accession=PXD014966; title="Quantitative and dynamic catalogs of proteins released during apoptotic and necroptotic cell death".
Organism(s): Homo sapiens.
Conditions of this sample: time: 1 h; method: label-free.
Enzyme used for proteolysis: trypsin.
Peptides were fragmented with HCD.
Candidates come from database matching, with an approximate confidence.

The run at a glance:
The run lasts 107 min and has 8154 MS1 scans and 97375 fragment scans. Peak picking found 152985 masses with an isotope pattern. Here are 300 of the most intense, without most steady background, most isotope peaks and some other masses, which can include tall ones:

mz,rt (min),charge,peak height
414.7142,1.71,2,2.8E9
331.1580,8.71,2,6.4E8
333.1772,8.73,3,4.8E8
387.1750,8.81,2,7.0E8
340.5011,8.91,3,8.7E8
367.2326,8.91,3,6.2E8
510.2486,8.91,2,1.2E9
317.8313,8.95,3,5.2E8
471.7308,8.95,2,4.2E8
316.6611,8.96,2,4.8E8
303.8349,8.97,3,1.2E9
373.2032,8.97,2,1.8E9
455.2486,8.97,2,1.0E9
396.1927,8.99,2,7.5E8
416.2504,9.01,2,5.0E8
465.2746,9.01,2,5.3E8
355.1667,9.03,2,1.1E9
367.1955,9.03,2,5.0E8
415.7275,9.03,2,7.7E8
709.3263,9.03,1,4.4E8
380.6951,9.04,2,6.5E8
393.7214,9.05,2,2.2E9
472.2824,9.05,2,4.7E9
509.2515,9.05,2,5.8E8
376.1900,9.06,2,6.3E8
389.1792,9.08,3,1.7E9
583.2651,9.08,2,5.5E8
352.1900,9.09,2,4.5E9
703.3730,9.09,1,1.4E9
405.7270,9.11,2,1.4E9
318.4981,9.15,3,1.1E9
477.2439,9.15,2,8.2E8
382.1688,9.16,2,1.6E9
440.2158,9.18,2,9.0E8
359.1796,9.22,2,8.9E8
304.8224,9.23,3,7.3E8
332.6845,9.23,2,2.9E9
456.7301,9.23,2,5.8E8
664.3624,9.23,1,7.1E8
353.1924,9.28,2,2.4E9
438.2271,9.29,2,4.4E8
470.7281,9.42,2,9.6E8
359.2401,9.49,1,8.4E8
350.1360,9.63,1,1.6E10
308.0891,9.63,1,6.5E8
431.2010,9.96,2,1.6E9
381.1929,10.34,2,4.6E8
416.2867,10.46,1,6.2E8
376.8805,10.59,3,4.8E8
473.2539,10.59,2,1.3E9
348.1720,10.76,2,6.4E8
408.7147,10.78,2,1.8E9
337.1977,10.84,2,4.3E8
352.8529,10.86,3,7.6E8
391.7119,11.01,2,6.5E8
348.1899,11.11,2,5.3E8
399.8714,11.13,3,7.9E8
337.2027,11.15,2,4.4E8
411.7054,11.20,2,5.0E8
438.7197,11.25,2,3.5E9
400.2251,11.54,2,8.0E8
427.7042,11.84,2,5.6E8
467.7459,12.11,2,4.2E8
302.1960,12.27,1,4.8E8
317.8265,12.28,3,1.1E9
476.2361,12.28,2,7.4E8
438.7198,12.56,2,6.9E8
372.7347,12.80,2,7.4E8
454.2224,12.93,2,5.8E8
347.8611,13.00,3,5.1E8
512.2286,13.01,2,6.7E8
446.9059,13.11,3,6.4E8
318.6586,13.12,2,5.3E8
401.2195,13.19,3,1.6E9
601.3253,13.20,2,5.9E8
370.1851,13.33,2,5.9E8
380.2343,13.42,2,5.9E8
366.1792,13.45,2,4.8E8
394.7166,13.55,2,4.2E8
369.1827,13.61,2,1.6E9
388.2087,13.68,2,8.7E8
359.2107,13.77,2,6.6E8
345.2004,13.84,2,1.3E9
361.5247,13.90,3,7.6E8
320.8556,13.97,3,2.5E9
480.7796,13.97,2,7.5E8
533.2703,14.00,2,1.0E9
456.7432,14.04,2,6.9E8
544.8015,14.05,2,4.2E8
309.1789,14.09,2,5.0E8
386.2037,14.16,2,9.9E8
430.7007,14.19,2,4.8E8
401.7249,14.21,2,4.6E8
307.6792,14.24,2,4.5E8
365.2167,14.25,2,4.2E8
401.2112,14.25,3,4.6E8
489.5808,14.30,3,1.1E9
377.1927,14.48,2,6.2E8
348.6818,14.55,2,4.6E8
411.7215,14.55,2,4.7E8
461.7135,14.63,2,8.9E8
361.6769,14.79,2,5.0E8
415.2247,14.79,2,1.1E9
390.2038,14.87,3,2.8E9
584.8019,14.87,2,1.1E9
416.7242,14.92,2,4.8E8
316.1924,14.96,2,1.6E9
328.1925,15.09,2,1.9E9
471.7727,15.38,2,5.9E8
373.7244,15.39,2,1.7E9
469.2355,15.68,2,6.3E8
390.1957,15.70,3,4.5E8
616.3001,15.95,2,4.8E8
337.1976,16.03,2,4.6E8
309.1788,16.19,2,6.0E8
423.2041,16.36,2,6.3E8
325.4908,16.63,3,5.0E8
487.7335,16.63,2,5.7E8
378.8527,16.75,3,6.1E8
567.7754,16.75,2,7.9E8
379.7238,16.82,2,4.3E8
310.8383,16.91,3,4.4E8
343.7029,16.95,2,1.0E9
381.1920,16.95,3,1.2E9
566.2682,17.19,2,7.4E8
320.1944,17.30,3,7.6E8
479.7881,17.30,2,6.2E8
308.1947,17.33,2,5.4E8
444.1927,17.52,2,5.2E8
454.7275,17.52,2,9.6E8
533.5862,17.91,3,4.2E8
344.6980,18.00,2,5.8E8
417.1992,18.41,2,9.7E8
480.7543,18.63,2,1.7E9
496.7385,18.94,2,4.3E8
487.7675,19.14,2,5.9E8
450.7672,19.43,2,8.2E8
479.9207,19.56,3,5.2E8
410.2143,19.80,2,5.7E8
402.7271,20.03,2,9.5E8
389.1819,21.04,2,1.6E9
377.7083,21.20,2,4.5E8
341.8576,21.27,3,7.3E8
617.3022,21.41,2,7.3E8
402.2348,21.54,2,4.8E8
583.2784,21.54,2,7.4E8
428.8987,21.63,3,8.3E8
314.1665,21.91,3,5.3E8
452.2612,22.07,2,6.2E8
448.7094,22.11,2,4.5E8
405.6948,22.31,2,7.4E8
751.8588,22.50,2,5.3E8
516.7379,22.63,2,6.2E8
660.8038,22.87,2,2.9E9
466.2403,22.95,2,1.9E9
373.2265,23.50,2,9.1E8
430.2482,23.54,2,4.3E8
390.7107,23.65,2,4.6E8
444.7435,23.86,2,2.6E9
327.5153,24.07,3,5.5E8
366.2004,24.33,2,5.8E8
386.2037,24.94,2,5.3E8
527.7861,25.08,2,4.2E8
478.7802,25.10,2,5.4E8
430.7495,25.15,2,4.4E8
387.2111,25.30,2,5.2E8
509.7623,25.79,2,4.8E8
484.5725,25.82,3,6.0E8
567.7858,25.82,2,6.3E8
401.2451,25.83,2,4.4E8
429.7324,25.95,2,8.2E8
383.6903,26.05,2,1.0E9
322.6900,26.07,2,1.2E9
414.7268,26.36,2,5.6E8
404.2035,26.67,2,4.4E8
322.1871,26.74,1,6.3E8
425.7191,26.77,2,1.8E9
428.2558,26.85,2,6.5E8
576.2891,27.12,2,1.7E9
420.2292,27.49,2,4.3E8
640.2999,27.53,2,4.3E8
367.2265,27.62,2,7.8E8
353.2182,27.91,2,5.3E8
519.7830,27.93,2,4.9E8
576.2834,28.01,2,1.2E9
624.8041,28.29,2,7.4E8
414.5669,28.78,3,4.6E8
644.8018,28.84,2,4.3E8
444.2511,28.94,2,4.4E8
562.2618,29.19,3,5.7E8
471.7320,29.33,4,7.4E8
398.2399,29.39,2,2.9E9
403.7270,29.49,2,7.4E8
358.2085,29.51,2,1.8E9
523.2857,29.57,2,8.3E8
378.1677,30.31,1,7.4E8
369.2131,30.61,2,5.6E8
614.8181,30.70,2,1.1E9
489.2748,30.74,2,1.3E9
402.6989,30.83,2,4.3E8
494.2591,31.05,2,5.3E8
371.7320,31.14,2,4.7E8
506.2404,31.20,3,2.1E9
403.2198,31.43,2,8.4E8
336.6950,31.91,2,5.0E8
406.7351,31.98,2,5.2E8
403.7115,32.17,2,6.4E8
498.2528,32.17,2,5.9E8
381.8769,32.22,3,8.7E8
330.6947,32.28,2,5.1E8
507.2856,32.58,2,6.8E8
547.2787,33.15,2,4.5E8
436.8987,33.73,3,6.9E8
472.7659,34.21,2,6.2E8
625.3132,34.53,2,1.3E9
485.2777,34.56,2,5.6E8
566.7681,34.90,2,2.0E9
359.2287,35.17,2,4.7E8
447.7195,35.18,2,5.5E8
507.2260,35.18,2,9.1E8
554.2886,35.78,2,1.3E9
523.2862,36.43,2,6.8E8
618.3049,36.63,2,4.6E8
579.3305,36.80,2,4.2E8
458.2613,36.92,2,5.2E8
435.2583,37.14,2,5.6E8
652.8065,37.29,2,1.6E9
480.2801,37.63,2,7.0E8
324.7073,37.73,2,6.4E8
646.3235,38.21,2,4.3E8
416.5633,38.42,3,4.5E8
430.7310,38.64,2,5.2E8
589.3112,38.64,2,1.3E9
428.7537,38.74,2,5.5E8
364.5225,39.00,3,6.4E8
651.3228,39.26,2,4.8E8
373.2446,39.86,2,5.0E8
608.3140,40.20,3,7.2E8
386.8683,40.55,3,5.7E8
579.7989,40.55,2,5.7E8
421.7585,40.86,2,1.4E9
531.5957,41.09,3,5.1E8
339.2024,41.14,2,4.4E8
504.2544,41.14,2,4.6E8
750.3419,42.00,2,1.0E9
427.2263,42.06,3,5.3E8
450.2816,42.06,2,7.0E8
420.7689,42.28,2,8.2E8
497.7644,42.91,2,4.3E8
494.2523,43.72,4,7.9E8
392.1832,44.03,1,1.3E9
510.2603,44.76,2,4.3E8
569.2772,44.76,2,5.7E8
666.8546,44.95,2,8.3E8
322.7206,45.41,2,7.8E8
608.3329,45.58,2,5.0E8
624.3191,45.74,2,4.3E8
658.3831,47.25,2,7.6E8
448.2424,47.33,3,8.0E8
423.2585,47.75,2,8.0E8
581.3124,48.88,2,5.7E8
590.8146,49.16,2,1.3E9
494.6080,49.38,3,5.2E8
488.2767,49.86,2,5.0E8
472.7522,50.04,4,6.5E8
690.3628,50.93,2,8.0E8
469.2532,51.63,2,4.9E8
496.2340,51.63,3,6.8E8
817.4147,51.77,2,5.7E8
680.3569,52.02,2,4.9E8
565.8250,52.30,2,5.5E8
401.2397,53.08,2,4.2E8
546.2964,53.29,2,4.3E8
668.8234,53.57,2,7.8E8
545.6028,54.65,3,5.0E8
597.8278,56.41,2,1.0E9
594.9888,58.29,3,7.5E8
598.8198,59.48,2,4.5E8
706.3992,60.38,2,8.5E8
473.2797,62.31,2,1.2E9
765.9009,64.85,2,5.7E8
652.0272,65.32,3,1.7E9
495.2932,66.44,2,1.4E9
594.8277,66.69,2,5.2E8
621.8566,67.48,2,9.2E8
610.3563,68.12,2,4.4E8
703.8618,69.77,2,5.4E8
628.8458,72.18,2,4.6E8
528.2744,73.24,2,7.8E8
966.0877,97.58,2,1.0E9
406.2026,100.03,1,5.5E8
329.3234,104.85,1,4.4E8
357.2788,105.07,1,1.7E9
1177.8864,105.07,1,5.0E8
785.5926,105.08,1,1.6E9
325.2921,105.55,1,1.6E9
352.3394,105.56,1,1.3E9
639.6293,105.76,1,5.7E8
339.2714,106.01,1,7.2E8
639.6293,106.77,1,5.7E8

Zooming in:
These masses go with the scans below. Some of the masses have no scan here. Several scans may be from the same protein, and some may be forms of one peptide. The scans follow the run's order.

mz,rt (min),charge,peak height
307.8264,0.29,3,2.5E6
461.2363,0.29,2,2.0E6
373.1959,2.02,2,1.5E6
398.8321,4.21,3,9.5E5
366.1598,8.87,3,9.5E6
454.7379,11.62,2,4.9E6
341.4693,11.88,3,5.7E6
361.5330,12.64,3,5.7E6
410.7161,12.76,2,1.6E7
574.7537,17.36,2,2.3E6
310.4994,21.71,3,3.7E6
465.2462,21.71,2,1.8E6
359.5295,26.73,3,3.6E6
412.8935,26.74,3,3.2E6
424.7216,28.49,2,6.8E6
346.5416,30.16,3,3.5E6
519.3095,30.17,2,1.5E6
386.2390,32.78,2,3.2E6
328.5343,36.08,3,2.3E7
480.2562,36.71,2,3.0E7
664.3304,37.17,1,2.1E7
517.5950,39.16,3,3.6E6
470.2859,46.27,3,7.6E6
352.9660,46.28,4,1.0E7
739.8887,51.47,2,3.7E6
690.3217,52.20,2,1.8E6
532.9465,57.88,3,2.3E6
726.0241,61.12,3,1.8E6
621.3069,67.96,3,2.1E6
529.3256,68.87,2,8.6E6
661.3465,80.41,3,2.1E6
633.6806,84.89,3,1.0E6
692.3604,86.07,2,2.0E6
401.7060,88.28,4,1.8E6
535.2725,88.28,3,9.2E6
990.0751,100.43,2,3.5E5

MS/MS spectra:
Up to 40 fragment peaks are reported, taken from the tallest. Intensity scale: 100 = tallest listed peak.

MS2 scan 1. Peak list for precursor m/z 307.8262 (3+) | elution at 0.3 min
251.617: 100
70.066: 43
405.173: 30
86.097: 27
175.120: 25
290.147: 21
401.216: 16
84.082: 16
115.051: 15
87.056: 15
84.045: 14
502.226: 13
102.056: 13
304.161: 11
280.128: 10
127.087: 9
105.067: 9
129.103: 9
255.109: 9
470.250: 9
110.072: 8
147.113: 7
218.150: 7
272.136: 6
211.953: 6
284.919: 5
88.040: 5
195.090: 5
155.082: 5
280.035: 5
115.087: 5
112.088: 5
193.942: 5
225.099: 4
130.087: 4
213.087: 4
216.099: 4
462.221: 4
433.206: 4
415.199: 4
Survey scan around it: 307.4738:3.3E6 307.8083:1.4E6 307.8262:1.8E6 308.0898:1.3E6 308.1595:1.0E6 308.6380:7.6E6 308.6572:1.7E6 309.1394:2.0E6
Matched peaks: 175.120 = y1 +R, 470.250 = y4 +SHA, 304.161 = y5^2 +H, 86.097 = immonium L/I, 87.056 = immonium N, 110.072 = immonium H, 112.088 = immonium R-NH3
Proposed peptide: LNSHSHAR 0.90
From: Leukocyte immunoglobulin-like receptor subfamily A member 2 (LILRA2, Q8N149) (or a close relative)

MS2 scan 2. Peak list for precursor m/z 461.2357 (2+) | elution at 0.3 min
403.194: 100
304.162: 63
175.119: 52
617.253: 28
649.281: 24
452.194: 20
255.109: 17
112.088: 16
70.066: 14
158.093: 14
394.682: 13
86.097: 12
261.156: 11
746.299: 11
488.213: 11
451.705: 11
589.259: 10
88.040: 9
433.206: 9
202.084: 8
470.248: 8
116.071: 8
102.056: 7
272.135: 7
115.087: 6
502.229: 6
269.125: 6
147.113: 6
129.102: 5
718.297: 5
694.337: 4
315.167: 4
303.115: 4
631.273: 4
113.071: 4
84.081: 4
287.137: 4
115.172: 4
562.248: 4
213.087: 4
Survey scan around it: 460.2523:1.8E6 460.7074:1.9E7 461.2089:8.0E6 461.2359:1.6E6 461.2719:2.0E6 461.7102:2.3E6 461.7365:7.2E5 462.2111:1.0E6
Matched peaks: 175.119 = y1 +R, 470.248 = y4 +SHA, 694.337 = y6 +SH, 315.167 = b3 +LNS, 158.093 = y1-NH3, 86.097 = immonium L/I, 112.088 = immonium R-NH3
Proposed peptide: LNSHSHAR 0.98
From: Leukocyte immunoglobulin-like receptor subfamily A member 2 (LILRA2, Q8N149) (or a close relative)
Probably co-isolated: DRSEEER/2 at m/z 460.71, with 272.135 = b2, 304.162 = y2, 433.206 = y3, 488.213 = b4, 562.248 = y4, 617.253 = b5, 649.281 = y5, 746.299 = b6

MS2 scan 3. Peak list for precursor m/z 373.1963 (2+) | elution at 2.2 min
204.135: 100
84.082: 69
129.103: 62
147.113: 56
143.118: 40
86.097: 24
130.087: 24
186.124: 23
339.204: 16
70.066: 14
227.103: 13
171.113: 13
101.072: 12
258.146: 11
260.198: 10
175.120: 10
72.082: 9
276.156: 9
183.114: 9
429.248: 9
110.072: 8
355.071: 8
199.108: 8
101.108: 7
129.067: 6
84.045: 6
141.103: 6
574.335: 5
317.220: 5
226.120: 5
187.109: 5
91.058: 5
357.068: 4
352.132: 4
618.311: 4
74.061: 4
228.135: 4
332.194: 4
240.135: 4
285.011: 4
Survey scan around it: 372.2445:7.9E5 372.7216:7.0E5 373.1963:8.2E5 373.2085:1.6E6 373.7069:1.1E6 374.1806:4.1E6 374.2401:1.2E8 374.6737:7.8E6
Matched peaks: 147.113 = y1 +K, 332.194 = y3 +GQ, 429.248 = y4 +P, 129.067 = b2 +GA, 129.103 = y1-H2O, 130.087 = y1-NH3, 258.146 = y2-NH3, 101.072 = a2, 70.066 = immonium P, 74.061 = immonium T, 84.045 = immonium Q-NH3, 84.082 = immonium K-NH3, 101.108 = immonium K
Proposed peptide: GATSPGQK 0.85; alternatively something unlisted 0.15
From: WD repeat-containing protein 43 (WDR43, Q15061)

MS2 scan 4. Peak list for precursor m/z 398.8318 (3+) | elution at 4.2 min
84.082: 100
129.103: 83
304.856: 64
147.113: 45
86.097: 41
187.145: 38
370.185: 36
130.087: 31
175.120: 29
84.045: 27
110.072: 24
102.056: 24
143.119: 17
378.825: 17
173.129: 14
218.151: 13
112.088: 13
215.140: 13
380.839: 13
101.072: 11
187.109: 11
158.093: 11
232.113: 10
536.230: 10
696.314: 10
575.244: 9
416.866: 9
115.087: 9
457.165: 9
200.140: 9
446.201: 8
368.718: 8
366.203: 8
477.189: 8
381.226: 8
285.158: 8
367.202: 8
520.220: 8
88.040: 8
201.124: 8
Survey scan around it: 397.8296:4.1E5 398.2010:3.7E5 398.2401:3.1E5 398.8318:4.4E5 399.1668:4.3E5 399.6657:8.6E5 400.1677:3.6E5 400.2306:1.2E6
Matched peaks: -
Proposed peptide: none found

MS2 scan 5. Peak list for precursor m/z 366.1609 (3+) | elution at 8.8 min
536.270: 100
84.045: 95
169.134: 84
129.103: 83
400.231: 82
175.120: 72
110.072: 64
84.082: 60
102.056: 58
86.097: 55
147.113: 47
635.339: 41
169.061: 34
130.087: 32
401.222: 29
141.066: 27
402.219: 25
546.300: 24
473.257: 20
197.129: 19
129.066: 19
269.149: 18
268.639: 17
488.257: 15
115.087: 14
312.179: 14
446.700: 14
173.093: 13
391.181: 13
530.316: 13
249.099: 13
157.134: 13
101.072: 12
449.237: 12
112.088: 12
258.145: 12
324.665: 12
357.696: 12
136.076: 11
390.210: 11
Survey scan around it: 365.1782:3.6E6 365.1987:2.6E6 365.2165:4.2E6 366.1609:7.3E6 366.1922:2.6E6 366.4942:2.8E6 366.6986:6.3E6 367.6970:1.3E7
Matched peaks: 175.120 = y1 +R, 400.231 = y3 +PQ, 269.149 = y4^2 +H, 391.181 = y6^2 +DE, 324.665 = y5-H2O^2, 446.700 = y7-H2O^2, 169.061 = b2-H2O, 102.056 = a1, 84.045 = immonium E-H2O, 101.072 = immonium Q, 110.072 = immonium H, 112.088 = immonium R-NH3
Proposed peptide: EGEDEHPQR 0.99
From: Leukocyte immunoglobulin-like receptor subfamily A member 2 (LILRA2, Q8N149)

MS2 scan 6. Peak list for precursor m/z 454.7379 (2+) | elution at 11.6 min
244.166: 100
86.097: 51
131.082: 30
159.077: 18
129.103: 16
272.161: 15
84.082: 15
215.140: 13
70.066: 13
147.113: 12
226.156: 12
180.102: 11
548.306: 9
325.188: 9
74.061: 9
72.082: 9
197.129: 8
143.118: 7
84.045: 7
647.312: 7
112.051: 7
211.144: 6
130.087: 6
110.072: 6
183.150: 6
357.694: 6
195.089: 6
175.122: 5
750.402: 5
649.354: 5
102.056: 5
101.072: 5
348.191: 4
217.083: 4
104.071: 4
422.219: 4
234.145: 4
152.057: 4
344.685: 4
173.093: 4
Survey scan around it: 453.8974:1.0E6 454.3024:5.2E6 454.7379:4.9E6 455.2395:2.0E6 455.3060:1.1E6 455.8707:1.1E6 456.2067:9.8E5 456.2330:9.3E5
Matched peaks: 147.113 = y1 +K, 234.145 = y2 +S, 348.191 = y3 +N, 548.306 = y5 +SL, 649.354 = y6 +T, 750.402 = y7 +T, 159.077 = b2 +SA, 129.103 = y1-H2O, 130.087 = y1-NH3, 131.082 = a2, 74.061 = immonium T, 84.082 = immonium K-NH3, 86.097 = immonium L/I
Proposed peptide: SATTSLNSK 0.99
From: T-complex protein 1 subunit delta (CCT4, P50991)

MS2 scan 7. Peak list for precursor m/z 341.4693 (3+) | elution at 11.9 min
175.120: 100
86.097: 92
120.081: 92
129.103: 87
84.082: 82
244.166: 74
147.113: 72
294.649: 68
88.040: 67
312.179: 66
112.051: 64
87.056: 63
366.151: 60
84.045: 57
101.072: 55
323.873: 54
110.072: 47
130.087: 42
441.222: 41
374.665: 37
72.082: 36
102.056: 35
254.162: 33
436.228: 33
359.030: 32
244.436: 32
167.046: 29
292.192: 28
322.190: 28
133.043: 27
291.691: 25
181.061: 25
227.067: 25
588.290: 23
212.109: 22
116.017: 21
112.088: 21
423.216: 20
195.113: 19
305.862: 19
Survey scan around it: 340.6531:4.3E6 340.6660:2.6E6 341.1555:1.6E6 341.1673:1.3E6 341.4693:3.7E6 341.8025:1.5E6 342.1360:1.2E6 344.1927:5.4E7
Matched peaks: 175.120 = y1 +R, 312.179 = y2 +H, 441.222 = y3 +E, 588.290 = y4 +F, 294.649 = y4^2, 374.665 = y5^2 +C(cam), 423.216 = y3-H2O, 212.109 = y3-H2O^2, 366.151 = y5-NH3^2, 87.056 = a1, 84.045 = immonium E-H2O, 102.056 = immonium E, 110.072 = immonium H, 112.088 = immonium R-NH3, 120.081 = immonium F, 133.043 = immonium C(cam)
Proposed peptide: NC(cam)C(cam)FEHR 0.99
From: Protein HGH1 homolog (HGH1, Q9BTY7)

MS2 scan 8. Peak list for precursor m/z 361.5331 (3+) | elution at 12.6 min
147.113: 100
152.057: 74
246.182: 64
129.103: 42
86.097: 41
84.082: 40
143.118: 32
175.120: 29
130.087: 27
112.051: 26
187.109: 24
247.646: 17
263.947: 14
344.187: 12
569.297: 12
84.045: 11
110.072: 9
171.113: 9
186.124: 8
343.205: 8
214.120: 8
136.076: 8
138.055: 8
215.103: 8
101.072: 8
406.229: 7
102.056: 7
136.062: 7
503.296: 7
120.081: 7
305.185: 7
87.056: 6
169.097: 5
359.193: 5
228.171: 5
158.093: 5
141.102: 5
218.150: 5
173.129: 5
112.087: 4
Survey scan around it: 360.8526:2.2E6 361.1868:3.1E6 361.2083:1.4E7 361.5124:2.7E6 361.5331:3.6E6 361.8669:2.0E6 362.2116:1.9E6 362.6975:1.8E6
Matched peaks: 147.113 = y1 +K, 218.150 = y2 +A, 171.113 = b2 +GI, 129.103 = y1-H2O, 130.087 = y1-NH3, 143.118 = a2, 84.045 = immonium Q-NH3, 84.082 = immonium K-NH3, 86.097 = immonium L/I, 101.072 = immonium Q
Proposed peptide: GIGTPQPDVAK 0.70; alternatively GLSHSPWAVK at M+1 0.15; alternatively something unlisted 0.15
From: Zinc fingers and homeoboxes protein 2 (ZHX2, Q9Y6X8), if the peptide is right

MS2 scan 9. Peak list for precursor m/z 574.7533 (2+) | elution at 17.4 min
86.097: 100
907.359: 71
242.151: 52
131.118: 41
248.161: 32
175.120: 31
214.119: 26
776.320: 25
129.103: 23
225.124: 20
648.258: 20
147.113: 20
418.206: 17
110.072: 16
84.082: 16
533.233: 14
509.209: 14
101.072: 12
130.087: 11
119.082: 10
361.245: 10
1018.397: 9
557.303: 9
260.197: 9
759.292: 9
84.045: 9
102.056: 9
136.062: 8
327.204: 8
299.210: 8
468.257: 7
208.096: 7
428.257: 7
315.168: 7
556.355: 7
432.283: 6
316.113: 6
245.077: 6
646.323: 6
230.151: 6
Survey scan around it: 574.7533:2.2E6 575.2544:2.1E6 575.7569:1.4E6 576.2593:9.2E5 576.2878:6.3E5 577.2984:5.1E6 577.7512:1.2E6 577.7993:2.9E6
Matched peaks: 175.120 = y1 +R, 418.206 = y3 +NE, 533.233 = y4 +D, 648.258 = y5 +D, 776.320 = y6 +Q, 907.359 = y7 +M, 242.151 = b2 +LQ, 759.292 = y6-NH3, 1018.397 = y8-NH3, 509.209 = y8-H2O^2, 225.124 = b2-NH3, 84.045 = immonium E-H2O, 86.097 = immonium L/I, 101.072 = immonium Q, 102.056 = immonium E
Proposed peptide: LQMQDDNER 0.99
From: Ras association domain-containing protein 2 (RASSF2, P50749)

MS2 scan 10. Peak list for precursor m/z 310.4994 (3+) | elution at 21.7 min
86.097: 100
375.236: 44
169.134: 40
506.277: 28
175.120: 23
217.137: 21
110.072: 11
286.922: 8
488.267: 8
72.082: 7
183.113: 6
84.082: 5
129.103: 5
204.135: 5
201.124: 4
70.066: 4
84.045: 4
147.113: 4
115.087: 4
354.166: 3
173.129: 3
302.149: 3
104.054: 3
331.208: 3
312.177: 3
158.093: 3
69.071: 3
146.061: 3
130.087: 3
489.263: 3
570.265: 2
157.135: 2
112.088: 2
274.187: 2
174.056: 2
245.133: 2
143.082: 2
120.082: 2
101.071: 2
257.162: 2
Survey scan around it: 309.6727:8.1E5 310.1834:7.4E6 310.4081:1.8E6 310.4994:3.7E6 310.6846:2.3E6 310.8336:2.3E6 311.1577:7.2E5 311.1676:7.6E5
Matched peaks: 147.113 = y1 +K, 204.135 = y2 +G, 302.149 = y5^2 +HFD, 129.103 = y1-H2O, 130.087 = y1-NH3, 157.135 = a2, 84.082 = immonium K-NH3, 86.097 = immonium L/I, 110.072 = immonium H, 120.082 = immonium F
Proposed peptide: LAAAHFDGK 0.90
From: NmrA-like family domain-containing protein 1 (NMRAL1, Q9HBL8)

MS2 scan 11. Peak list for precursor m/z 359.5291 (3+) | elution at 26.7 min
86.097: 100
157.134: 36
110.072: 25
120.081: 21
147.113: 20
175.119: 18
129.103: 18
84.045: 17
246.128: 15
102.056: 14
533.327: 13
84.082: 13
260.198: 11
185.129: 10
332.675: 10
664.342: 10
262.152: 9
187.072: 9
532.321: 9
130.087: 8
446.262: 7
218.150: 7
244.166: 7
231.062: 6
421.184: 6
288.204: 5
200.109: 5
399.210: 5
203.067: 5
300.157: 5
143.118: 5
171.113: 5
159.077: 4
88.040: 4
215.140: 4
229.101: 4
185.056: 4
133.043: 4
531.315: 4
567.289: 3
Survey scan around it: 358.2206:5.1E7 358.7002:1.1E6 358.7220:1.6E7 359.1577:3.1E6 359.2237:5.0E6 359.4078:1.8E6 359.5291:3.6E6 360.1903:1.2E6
Matched peaks: 147.113 = y1 +K, 244.166 = y2 +P, 567.289 = y5 +ADH, 664.342 = y6 +P, 332.675 = y6^2, 171.113 = b2 +LG, 300.157 = b3 +E, 129.103 = y1-H2O, 130.087 = y1-NH3, 143.118 = a2, 159.077 = internal GE-CO, 187.072 = internal GE, 421.184 = internal PADH, 84.045 = immonium E-H2O, 84.082 = immonium K-NH3, 86.097 = immonium L/I, 88.040 = immonium D, 102.056 = immonium E, 110.072 = immonium H
Proposed peptide: LGELPADHPK 0.99
From: Serine/threonine-protein kinase N1 (PKN1, Q16512)

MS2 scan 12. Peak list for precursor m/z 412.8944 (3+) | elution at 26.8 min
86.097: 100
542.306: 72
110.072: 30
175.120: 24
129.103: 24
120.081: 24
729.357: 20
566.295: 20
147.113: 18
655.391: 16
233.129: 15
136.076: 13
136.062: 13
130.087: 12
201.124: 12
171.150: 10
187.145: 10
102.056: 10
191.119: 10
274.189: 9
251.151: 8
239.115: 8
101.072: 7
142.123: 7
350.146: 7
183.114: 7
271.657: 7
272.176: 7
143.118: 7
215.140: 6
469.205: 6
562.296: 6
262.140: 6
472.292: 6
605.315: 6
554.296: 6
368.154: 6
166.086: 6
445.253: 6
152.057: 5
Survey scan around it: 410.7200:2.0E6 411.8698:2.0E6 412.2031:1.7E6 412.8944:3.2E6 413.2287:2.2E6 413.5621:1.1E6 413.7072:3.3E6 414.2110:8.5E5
Matched peaks: 175.120 = y1 +R, 445.253 = y4 +AQA, 542.306 = y5 +P, 271.657 = y5^2, 655.391 = y6 +L, 562.296 = y10^2, 215.140 = b2 +LT, 187.145 = a2, 239.115 = internal TH, 251.151 = internal HL, 469.205 = internal TETH, 86.097 = immonium L/I, 101.072 = immonium Q, 102.056 = immonium E, 110.072 = immonium H
Proposed peptide: LTETHLPAQAR 0.99
From: Mitotic checkpoint serine/threonine-protein kinase BUB1 (BUB1, O43683)

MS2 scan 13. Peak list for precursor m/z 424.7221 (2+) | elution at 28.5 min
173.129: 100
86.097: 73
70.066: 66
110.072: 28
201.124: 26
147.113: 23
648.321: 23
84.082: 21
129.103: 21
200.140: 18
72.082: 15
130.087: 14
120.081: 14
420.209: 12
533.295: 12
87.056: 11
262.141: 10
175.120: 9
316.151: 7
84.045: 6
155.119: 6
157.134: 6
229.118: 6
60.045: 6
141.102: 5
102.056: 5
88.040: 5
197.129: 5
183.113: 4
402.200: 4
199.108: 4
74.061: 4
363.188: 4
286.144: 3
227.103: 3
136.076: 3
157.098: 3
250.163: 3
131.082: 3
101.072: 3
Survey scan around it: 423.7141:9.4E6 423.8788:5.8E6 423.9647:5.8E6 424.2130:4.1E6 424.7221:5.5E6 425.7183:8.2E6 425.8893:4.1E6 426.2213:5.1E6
Matched peaks: 147.113 = y1 +K, 262.141 = y2 +D, 363.188 = y3 +T, 420.209 = y4 +G, 533.295 = y5 +L, 648.321 = y6 +D, 201.124 = b2 +SL, 316.151 = b3 +D, 129.103 = y1-H2O, 130.087 = y1-NH3, 402.200 = y4-H2O, 183.113 = b2-H2O, 60.045 = a1, 173.129 = a2, 229.118 = internal LD, 74.061 = immonium T, 84.082 = immonium K-NH3, 86.097 = immonium L/I, 88.040 = immonium D
Proposed peptide: SLDLGTDK 0.99
From: ATP-dependent RNA helicase DDX1 (DDX1, Q92499)

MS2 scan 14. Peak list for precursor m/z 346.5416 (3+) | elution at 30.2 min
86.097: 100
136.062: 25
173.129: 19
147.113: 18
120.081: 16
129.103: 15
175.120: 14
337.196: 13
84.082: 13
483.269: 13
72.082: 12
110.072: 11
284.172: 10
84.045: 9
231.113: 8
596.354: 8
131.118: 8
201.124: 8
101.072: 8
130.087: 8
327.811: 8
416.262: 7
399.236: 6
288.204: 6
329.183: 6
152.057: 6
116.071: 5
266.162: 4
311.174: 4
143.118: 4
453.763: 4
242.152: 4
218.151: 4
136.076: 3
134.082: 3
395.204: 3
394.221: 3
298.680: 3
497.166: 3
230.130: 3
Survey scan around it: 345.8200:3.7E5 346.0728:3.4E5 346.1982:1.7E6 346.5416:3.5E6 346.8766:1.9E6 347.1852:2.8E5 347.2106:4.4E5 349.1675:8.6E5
Matched peaks: 147.113 = y1 +K, 284.172 = y2 +H, 483.269 = y4 +AQ, 596.354 = y5 +L, 298.680 = y5^2, 242.152 = b2 +LQ, 329.183 = b3 +S, 129.103 = y1-H2O, 130.087 = y1-NH3, 266.162 = y2-H2O, 394.221 = y3-H2O, 395.204 = y3-NH3, 453.763 = y8-H2O^2, 311.174 = b3-H2O, 173.129 = internal SL-CO, 201.124 = internal SL, 84.045 = immonium Q-NH3, 84.082 = immonium K-NH3, 86.097 = immonium L/I, 101.072 = immonium Q, 110.072 = immonium H
Proposed peptide: LQSLLAQHK 0.99
From: Nesprin-3 (SYNE3, Q6ZMZ3)

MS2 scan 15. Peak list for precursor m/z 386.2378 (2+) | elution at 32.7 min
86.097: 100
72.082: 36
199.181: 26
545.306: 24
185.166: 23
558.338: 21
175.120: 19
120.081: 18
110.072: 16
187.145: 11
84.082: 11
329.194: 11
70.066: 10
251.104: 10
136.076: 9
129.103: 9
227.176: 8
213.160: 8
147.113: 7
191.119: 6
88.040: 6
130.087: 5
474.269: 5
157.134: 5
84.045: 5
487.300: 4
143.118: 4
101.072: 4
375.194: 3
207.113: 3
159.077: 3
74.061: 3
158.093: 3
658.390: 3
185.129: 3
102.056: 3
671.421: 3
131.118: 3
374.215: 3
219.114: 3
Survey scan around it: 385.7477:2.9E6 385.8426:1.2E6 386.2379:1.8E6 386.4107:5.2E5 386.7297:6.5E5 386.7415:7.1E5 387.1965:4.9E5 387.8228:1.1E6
Matched peaks: 175.120 = y1 +R, 474.269 = y4 +DLA, 545.306 = y5 +A, 658.390 = y6 +L, 227.176 = b2 +LL, 158.093 = y1-NH3, 199.181 = a2, 157.134 = internal LA-CO, 185.129 = internal LA, 86.097 = immonium L/I, 88.040 = immonium D
Proposed peptide: LLADLAR 0.40; alternatively LLAVAER 0.20; alternatively something unlisted 0.40

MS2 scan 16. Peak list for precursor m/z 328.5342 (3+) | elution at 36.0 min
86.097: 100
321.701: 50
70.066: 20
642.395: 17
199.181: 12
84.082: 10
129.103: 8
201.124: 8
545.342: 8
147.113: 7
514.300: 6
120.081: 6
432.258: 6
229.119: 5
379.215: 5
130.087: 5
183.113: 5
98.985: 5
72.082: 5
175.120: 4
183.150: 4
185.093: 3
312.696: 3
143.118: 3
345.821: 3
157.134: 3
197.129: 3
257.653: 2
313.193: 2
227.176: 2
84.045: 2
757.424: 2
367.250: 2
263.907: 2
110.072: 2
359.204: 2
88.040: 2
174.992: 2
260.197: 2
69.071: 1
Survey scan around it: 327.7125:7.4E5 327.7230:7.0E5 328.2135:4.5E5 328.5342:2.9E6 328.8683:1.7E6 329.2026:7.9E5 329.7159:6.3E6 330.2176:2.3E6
Matched peaks: 147.113 = y1 +K, 432.258 = y3 +RE, 545.342 = y4 +I, 642.395 = y5 +P, 321.701 = y5^2, 757.424 = y6 +D, 379.215 = y6^2, 227.176 = b2 +LL, 129.103 = y1-H2O, 130.087 = y1-NH3, 312.696 = y5-H2O^2, 199.181 = a2, 201.124 = internal LD-CO, 229.119 = internal LD, 70.066 = immonium P, 84.045 = immonium E-H2O, 84.082 = immonium K-NH3, 86.097 = immonium L/I, 88.040 = immonium D
Proposed peptide: LLDPIREK 0.99
From: Tyrosine--tRNA ligase, cytoplasmic (YARS1, P54577)

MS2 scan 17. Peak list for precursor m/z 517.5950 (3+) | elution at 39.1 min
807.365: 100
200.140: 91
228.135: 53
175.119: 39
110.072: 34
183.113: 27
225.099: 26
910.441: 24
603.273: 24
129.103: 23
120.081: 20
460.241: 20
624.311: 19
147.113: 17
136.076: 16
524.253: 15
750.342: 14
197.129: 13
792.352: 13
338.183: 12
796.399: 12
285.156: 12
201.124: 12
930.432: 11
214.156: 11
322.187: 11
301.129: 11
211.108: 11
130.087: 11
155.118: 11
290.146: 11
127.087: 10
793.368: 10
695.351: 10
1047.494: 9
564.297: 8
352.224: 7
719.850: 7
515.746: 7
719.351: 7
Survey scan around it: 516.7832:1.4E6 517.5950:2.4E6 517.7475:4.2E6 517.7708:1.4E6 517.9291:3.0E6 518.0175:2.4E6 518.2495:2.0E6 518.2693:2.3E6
Matched peaks: 175.119 = y1 +R, 322.187 = y2 +F, 624.311 = y5 +SNT, 695.351 = y6 +A, 796.399 = y7 +T, 910.441 = y8 +N, 1047.494 = y9 +H, 524.253 = y9^2, 719.351 = y12^2 +NIY, 228.135 = b2 +IN, 515.746 = y9-NH3^2, 211.108 = b2-NH3, 200.140 = a2, 301.129 = internal YH, 110.072 = immonium H, 120.081 = immonium F, 136.076 = immonium Y, 719.850 = y12^2 13C
Proposed peptide: INIYHNTASNTFR 0.99
From: Isoform 1 of Ena/VASP-like protein (EVL, Q9UI08-2) (or a close relative)

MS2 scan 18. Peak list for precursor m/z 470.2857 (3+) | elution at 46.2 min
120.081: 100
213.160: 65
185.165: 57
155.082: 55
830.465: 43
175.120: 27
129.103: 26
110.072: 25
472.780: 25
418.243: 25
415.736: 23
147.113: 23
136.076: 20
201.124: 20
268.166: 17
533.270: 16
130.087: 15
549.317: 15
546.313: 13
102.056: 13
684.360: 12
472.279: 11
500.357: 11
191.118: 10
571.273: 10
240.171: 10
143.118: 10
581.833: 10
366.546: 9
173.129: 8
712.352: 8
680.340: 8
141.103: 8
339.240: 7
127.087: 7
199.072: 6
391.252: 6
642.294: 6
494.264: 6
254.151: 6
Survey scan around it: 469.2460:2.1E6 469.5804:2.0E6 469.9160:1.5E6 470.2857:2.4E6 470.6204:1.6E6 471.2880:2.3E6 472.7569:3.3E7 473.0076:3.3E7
Matched peaks: 147.113 = y1 +K, 830.465 = y8, 415.736 = y8^2, 472.279 = y9^2 +I, 549.317 = y11^2 +PG, 366.546 = y11^3, 213.160 = b2 +VL, 129.103 = y1-H2O, 130.087 = y1-NH3, 185.165 = a2, 254.151 = internal VPG, 268.166 = internal PGI, 571.273 = internal PGHHAA, 110.072 = immonium H
Proposed peptide: VLVPGIPGHHAAIK 0.90
From: WD repeat-containing protein 43 (WDR43, Q15061)

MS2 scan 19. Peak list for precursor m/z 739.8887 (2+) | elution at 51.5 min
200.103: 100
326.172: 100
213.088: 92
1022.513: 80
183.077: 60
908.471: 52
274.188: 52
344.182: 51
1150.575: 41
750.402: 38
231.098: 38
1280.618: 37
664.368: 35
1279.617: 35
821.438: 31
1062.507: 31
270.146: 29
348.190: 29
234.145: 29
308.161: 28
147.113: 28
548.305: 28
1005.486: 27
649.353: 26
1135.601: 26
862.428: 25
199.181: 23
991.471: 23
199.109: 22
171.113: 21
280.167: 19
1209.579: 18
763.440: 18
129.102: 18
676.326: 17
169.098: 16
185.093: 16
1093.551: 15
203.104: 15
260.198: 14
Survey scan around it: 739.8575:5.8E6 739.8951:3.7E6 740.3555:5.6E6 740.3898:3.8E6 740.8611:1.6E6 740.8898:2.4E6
Relative to scan 6, this peptide measures about 570.30 Da heavier. The peaks in common include scan 6's y1, y2, y3, y5, y6 and y7.
Matched peaks: 147.113 = y1 +K, 234.145 = y2 +S, 348.190 = y3 +N, 548.305 = y5 +SL, 649.353 = y6 +T, 750.402 = y7 +T, 821.438 = y8 +A, 908.471 = y9 +S, 1022.513 = y10 +N, 1135.601 = y11 +L, 231.098 = b2 +ET, 344.182 = b3 +L, 129.102 = y1-H2O, 1005.486 = y10-NH3, 213.088 = b2-H2O, 326.172 = b3-H2O, 203.104 = a2
Proposed peptide: ETLLNSATTSLNSK 0.99
From: T-complex protein 1 subunit delta (CCT4, P50991)
Probably co-isolated: TPAFAESVTEGDVR/2 at m/z 739.86, with 199.109 = b2, 270.146 = b3, 274.188 = y2, 676.326 = y6, 862.428 = y8, 991.471 = y9, 1062.507 = y10, 1209.579 = y11, 1280.618 = y12

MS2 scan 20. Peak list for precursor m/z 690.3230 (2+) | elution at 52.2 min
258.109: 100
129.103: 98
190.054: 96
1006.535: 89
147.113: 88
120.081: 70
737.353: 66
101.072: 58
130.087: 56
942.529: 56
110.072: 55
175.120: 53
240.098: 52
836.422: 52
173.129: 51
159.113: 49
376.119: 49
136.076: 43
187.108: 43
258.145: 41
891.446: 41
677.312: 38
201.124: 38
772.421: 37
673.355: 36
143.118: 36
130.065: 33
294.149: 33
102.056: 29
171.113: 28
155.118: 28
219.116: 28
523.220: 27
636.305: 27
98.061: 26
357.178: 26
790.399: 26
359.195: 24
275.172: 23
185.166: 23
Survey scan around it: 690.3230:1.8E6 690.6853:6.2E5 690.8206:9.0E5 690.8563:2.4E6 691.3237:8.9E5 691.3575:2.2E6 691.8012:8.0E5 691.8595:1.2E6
Matched peaks: 147.113 = y1 +K, 275.172 = y2 +Q, 677.312 = y6, 790.399 = y7 +L, 891.446 = y8 +T, 190.054 = b1 +(ac)-M(ox), 376.119 = b3 +EG, 129.103 = y1-H2O, 130.087 = y1-NH3, 258.145 = y2-NH3, 101.072 = immonium Q, 102.056 = immonium E
Proposed peptide: (ac)-M(ox)EGLTLSDAEQK 0.99
From: RalBP1-associated Eps domain-containing protein 1 (REPS1, Q96D71)
Probably co-isolated: SSTVGLVTLNDM(ox)K/2 at m/z 690.86, with 294.149 = y2, 523.220 = y4, 636.305 = y5, 737.353 = y6, 836.422 = y7

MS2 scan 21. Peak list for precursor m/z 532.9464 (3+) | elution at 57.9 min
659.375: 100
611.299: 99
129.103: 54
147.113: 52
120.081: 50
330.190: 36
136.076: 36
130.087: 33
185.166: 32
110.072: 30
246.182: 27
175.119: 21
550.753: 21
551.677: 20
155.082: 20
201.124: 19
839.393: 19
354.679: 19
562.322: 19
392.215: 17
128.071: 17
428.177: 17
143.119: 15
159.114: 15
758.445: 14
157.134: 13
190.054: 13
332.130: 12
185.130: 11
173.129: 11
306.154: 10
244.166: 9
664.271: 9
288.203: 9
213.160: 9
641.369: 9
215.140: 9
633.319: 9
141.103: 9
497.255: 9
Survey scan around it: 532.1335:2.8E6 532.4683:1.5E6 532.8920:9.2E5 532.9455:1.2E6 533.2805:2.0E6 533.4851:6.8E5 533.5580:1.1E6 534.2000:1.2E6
Matched peaks: 147.113 = y1 +K, 392.215 = y4 +TGS, 562.322 = y6 +GL, 659.375 = y7 +P, 330.190 = y7^2, 758.445 = y8 +V, 497.255 = b4, 611.299 = b5 +N, 306.154 = b5^2, 354.679 = b6^2 +P, 839.393 = b7 +M, 129.103 = y1-H2O, 130.087 = y1-NH3, 641.369 = y7-H2O, 155.082 = internal PG, 215.140 = internal LT, 110.072 = immonium H
Proposed peptide: VHLM(ox)NPMVPGLTGSK 0.98
From: Tyrosine--tRNA ligase, cytoplasmic (YARS1, P54577)

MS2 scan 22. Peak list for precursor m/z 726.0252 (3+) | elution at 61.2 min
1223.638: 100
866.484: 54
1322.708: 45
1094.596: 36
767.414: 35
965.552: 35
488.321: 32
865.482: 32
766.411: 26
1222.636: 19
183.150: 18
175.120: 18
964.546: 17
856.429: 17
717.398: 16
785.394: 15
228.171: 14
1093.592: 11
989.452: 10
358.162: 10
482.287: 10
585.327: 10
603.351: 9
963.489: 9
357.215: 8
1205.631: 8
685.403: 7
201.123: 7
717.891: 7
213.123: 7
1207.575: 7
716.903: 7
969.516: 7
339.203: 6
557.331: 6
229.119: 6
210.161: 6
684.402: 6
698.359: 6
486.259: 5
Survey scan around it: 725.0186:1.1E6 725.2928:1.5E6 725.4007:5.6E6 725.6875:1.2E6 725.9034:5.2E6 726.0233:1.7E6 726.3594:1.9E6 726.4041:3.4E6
Matched peaks: 175.120 = y1 +R, 482.287 = y4 +GHL, 698.359 = y6 +TD, 785.394 = y7 +S, 856.429 = y8 +A, 969.516 = y9 +L, 989.452 = b9
Proposed peptide: AFSPHSQAYFALASTDGHLR 0.90
From: WD repeat-containing protein 43 (WDR43, Q15061)

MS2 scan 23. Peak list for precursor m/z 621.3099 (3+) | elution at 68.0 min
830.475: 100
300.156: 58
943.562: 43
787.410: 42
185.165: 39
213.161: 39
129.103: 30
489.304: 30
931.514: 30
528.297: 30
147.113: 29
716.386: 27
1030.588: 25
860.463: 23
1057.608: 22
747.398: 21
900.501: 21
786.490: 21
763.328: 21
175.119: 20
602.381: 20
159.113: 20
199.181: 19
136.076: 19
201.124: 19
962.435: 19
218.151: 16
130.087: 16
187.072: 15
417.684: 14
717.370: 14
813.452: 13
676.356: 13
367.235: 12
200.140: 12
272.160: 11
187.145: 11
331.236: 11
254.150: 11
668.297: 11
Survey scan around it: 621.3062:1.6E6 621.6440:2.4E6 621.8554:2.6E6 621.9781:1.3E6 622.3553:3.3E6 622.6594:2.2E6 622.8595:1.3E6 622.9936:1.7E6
Matched peaks: 147.113 = y1 +K, 528.297 = y4 +PFH, 716.386 = y6 +ST, 787.410 = y7 +A, 900.501 = y8 +L, 763.328 = b8, 962.435 = b10 +AQ, 129.103 = y1-H2O, 130.087 = y1-NH3, 254.150 = internal LAS-H2O, 272.160 = internal LAS
Proposed peptide: SPGDFTSAAQLASTPFHK 0.90
From: Mitotic checkpoint serine/threonine-protein kinase BUB1 (BUB1, O43683)
Probably co-isolated: ADLINNLGTIAK/2 at m/z 621.85, with 187.072 = b2, 218.151 = y2, 300.156 = b3, 331.236 = y3, 489.304 = y5, 830.475 = y8, 943.562 = y9

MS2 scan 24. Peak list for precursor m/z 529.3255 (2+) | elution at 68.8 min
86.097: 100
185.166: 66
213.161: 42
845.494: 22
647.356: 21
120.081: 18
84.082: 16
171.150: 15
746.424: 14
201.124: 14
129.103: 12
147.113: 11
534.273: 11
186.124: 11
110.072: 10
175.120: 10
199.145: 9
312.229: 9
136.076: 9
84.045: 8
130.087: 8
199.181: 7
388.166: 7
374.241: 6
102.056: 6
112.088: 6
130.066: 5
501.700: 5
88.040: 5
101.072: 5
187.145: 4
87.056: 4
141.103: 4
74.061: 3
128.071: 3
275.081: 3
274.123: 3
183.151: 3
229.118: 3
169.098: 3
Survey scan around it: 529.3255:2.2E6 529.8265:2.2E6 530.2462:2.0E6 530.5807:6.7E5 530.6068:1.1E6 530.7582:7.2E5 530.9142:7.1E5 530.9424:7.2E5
Matched peaks: 147.113 = y1 +K, 374.241 = y3 +NL, 534.273 = y4 +C(cam), 647.356 = y5 +L, 746.424 = y6 +V, 845.494 = y7 +V, 213.161 = b2 +LV, 312.229 = b3 +V, 129.103 = y1-H2O, 130.087 = y1-NH3, 185.166 = a2, 171.150 = internal VV-CO, 199.145 = internal VV, 274.123 = internal LC(cam), 275.081 = internal C(cam)N, 388.166 = internal LC(cam)N, 84.082 = immonium K-NH3, 86.097 = immonium L/I, 87.056 = immonium N
Proposed peptide: LVVVLC(cam)NLK 0.99
From: Tyrosine--tRNA ligase, cytoplasmic (YARS1, P54577)

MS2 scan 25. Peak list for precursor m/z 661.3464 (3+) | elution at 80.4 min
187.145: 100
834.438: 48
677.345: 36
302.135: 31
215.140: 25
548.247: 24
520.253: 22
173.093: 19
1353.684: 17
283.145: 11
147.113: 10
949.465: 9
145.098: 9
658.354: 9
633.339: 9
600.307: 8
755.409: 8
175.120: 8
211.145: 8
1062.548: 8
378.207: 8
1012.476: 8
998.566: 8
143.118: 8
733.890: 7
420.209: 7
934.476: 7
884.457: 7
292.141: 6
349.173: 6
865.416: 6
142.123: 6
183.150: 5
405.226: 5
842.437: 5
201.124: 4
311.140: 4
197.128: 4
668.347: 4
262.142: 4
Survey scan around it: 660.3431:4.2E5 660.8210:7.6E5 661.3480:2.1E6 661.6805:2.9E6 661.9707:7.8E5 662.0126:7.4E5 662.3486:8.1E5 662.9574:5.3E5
Matched peaks: 147.113 = y1 +K, 262.142 = y2 +D, 349.173 = y3 +S, 420.209 = y4 +A, 834.438 = y8, 949.465 = y9 +D, 1062.548 = y10 +L, 600.307 = y11^2 +H, 1353.684 = y13 +PG, 677.345 = y13^2, 733.890 = y14^2 +I, 884.457 = y17^2 +TAE, 215.140 = b2 +TI, 668.347 = y13-H2O^2, 197.128 = b2-H2O, 187.145 = a2, 145.098 = internal TA-CO, 173.093 = internal TA, 183.150 = internal IP-CO, 211.145 = internal IP, 292.141 = internal PGH, 302.135 = internal TAE, 405.226 = internal IPGH, 520.253 = internal PGHLD
Proposed peptide: TITAEIPGHLDPGFLASDK 0.99
From: Isoform 2 of Protein ARK2N (ARK2N, Q96B23-2)

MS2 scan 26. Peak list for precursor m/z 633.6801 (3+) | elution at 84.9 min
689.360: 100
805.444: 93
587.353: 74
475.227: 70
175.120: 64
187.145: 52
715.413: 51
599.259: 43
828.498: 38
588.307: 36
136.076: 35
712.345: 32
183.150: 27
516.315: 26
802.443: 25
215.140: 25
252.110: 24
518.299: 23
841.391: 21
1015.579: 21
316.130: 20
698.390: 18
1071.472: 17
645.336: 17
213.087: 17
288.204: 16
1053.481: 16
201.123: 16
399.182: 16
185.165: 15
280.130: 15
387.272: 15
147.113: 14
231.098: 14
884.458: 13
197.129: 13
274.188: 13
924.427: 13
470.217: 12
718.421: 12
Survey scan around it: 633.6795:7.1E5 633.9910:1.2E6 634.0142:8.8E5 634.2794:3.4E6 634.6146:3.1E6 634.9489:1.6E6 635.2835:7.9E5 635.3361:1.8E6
Matched peaks: 175.120 = y1 +R, 288.204 = y2 +L, 518.299 = y4 +TE, 718.421 = y6 +TV, 805.444 = y7 +S, 1015.579 = y9 +PI, 215.140 = b2 +TL, 884.458 = b9, 197.129 = b2-H2O, 187.145 = a2
Proposed peptide: TLAENAGLNPISTVTELR 0.90
From: T-complex protein 1 subunit delta (CCT4, P50991)

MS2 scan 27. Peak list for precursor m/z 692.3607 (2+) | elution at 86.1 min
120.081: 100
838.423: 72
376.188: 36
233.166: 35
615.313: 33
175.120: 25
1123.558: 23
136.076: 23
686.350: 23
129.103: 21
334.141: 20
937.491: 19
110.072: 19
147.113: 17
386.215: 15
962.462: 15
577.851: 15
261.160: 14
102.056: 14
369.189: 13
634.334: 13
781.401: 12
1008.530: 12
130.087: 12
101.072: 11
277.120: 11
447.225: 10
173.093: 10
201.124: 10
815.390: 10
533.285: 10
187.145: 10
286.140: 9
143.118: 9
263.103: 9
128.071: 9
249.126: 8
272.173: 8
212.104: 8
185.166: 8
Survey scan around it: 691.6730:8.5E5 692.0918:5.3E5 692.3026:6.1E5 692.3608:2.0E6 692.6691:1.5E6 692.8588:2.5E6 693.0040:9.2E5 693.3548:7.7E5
Matched peaks: 175.120 = y1 +R, 386.215 = y3 +PN, 533.285 = y4 +F, 634.334 = y5 +T, 781.401 = y6 +F, 838.423 = y7 +G, 937.491 = y8 +V, 1008.530 = y9 +A, 1123.558 = y10 +D, 261.160 = b2 +IF, 376.188 = b3 +D, 447.225 = b4 +A, 369.189 = y3-NH3, 233.166 = a2, 212.104 = internal PN, 249.126 = internal FT, 263.103 = internal FD, 286.140 = internal DAV, 334.141 = internal FDA, 120.081 = immonium F
Proposed peptide: IFDAVGFTFPNR 0.90
From: Neurochondrin (NCDN, Q9UBB6)
Probably co-isolated: AEDNADTLALVFEAPNQEK/3 at m/z 692.34, with 147.113 = y1, 615.313 = y5, 686.350 = y6, 815.390 = y7, 962.462 = y8

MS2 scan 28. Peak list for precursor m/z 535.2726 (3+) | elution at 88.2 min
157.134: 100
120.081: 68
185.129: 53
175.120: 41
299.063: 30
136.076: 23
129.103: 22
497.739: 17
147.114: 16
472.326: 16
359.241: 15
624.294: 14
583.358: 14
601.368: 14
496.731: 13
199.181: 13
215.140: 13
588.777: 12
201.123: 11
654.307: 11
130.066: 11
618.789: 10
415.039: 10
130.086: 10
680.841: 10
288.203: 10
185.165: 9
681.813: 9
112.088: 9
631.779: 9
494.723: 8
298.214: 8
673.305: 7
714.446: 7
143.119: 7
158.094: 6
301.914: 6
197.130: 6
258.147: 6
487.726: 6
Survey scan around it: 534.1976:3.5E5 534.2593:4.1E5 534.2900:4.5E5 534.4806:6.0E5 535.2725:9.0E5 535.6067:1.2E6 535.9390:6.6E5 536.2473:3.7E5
Matched peaks: 175.120 = y1 +R, 288.203 = y2 +L, 359.241 = y3 +A, 472.326 = y4 +L, 601.368 = y5 +E, 714.446 = y6 +I, 185.129 = b2 +AL, 298.214 = b3 +I, 158.094 = y1-NH3, 583.358 = y5-H2O, 157.134 = a2, 112.088 = immonium R-NH3
Proposed peptide: ALIAGGGAPEIELALR + an iron(III) ion in place of three protons (+52.911 Da) (site open) 0.90
From: T-complex protein 1 subunit delta (CCT4, P50991)

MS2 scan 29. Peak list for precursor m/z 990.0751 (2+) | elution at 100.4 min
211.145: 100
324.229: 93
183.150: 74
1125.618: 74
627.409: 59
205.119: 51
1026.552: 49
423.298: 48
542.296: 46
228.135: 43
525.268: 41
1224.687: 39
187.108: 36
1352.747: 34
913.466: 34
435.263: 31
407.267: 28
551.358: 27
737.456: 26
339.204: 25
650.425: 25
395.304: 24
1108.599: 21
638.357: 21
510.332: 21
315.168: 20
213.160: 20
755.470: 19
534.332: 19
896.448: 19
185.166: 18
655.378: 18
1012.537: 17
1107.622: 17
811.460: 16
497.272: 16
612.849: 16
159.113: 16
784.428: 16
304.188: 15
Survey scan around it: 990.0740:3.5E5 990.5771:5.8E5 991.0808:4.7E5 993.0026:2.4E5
Matched peaks: 205.119 = y2 +SV, 304.188 = y3 +V, 627.409 = y6 +PLL, 755.470 = y7 +Q, 228.135 = b3 +GGI, 315.168 = b4 +S, 542.296 = b6 +NI, 655.378 = b7 +L, 784.428 = b8 +E, 913.466 = b9 +E, 1026.552 = b10 +L, 1125.618 = b11 +V, 1224.687 = b12 +V, 1352.747 = b13 +Q, 187.108 = y2-H2O, 737.456 = y7-H2O, 525.268 = b6-NH3, 638.357 = b7-NH3, 1108.599 = b11-NH3, 183.150 = internal PL-CO, 185.166 = internal LV-CO, 211.145 = internal PL, 213.160 = internal LV, 324.229 = internal PLL, 339.204 = internal QPL, 423.298 = internal PLLV, 510.332 = internal PLLVS
Proposed peptide: GGISNILEELVVQPLLVSV 0.99
From: T-complex protein 1 subunit delta (CCT4, P50991)

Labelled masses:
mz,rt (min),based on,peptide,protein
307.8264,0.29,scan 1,LNSHSHAR,LILRA2 (or a close relative)
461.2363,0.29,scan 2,LNSHSHAR,LILRA2 (or a close relative)
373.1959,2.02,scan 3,GATSPGQK,WDR43
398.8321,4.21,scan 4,not assigned,-
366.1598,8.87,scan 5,EGEDEHPQR,LILRA2
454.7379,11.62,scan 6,SATTSLNSK,CCT4
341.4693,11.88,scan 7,NC(cam)C(cam)FEHR,HGH1
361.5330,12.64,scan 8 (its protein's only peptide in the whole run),GIGTPQPDVAK (uncertain),"ZHX2, if the peptide is right (rests on one peptide)"
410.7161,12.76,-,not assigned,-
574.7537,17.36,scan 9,LQMQDDNER,RASSF2
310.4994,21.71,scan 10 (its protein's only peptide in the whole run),LAAAHFDGK,NMRAL1 (rests on one peptide)
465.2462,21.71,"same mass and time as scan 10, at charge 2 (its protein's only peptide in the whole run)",LAAAHFDGK,NMRAL1 (rests on one peptide)
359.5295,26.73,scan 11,LGELPADHPK,PKN1
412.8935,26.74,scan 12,LTETHLPAQAR,BUB1
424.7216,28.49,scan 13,SLDLGTDK,DDX1
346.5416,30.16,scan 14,LQSLLAQHK,SYNE3
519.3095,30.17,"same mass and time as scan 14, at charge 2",LQSLLAQHK,SYNE3
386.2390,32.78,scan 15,LLADLAR (only a guess),-
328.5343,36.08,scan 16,LLDPIREK,YARS1
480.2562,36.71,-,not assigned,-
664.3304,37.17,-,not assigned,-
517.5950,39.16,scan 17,INIYHNTASNTFR,EVL (or a close relative)
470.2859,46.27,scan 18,VLVPGIPGHHAAIK,WDR43
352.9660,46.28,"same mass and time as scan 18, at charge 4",VLVPGIPGHHAAIK,WDR43
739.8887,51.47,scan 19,ETLLNSATTSLNSK,CCT4
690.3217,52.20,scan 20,(ac)-M(ox)EGLTLSDAEQK,REPS1
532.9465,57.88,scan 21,VHLM(ox)NPMVPGLTGSK,YARS1
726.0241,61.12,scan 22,AFSPHSQAYFALASTDGHLR,WDR43
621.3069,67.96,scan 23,SPGDFTSAAQLASTPFHK,BUB1
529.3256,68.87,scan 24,LVVVLC(cam)NLK,YARS1
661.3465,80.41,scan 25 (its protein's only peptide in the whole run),TITAEIPGHLDPGFLASDK,ARK2N (rests on one peptide)
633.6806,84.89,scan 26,TLAENAGLNPISTVTELR,CCT4
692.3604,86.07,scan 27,IFDAVGFTFPNR,NCDN
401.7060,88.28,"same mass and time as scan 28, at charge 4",ALIAGGGAPEIELALR + an iron(III) ion in place of three protons (+52.911 Da) (site open),CCT4
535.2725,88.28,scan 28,ALIAGGGAPEIELALR with an iron(III) ion in place of three protons (+52.911 Da); the site is not settled,CCT4
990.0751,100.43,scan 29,GGISNILEELVVQPLLVSV,CCT4

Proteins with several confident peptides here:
- Scans 1, 2 and 5: 2 peptides of Leukocyte immunoglobulin-like receptor subfamily A member 2 (LILRA2, Q8N149). These scans cover residues 157-173 of its 483 residues. 1 of the peptides could also come from a close relative.
- Scans 3, 18 and 22: 3 peptides of WD repeat-containing protein 43 (WDR43, Q15061). These scans cover residues 20-39, 403-416 and 587-594 of its 677 residues.
- Scans 6, 19, 26, 28 and 29: 5 peptides of T-complex protein 1 subunit delta (CCT4, P50991). These scans cover residues 161-174, 420-435, 464-481 and 498-516 of its 539 residues.
- Scans 12 and 23: 2 peptides of Mitotic checkpoint serine/threonine-protein kinase BUB1 (BUB1, O43683). These scans cover residues 147-157 and 596-613 of its 1085 residues.
- Scans 16, 21 and 24: 3 peptides of Tyrosine--tRNA ligase, cytoplasmic (YARS1, P54577). These scans cover residues 208-222, 320-327 and 419-427 of its 528 residues.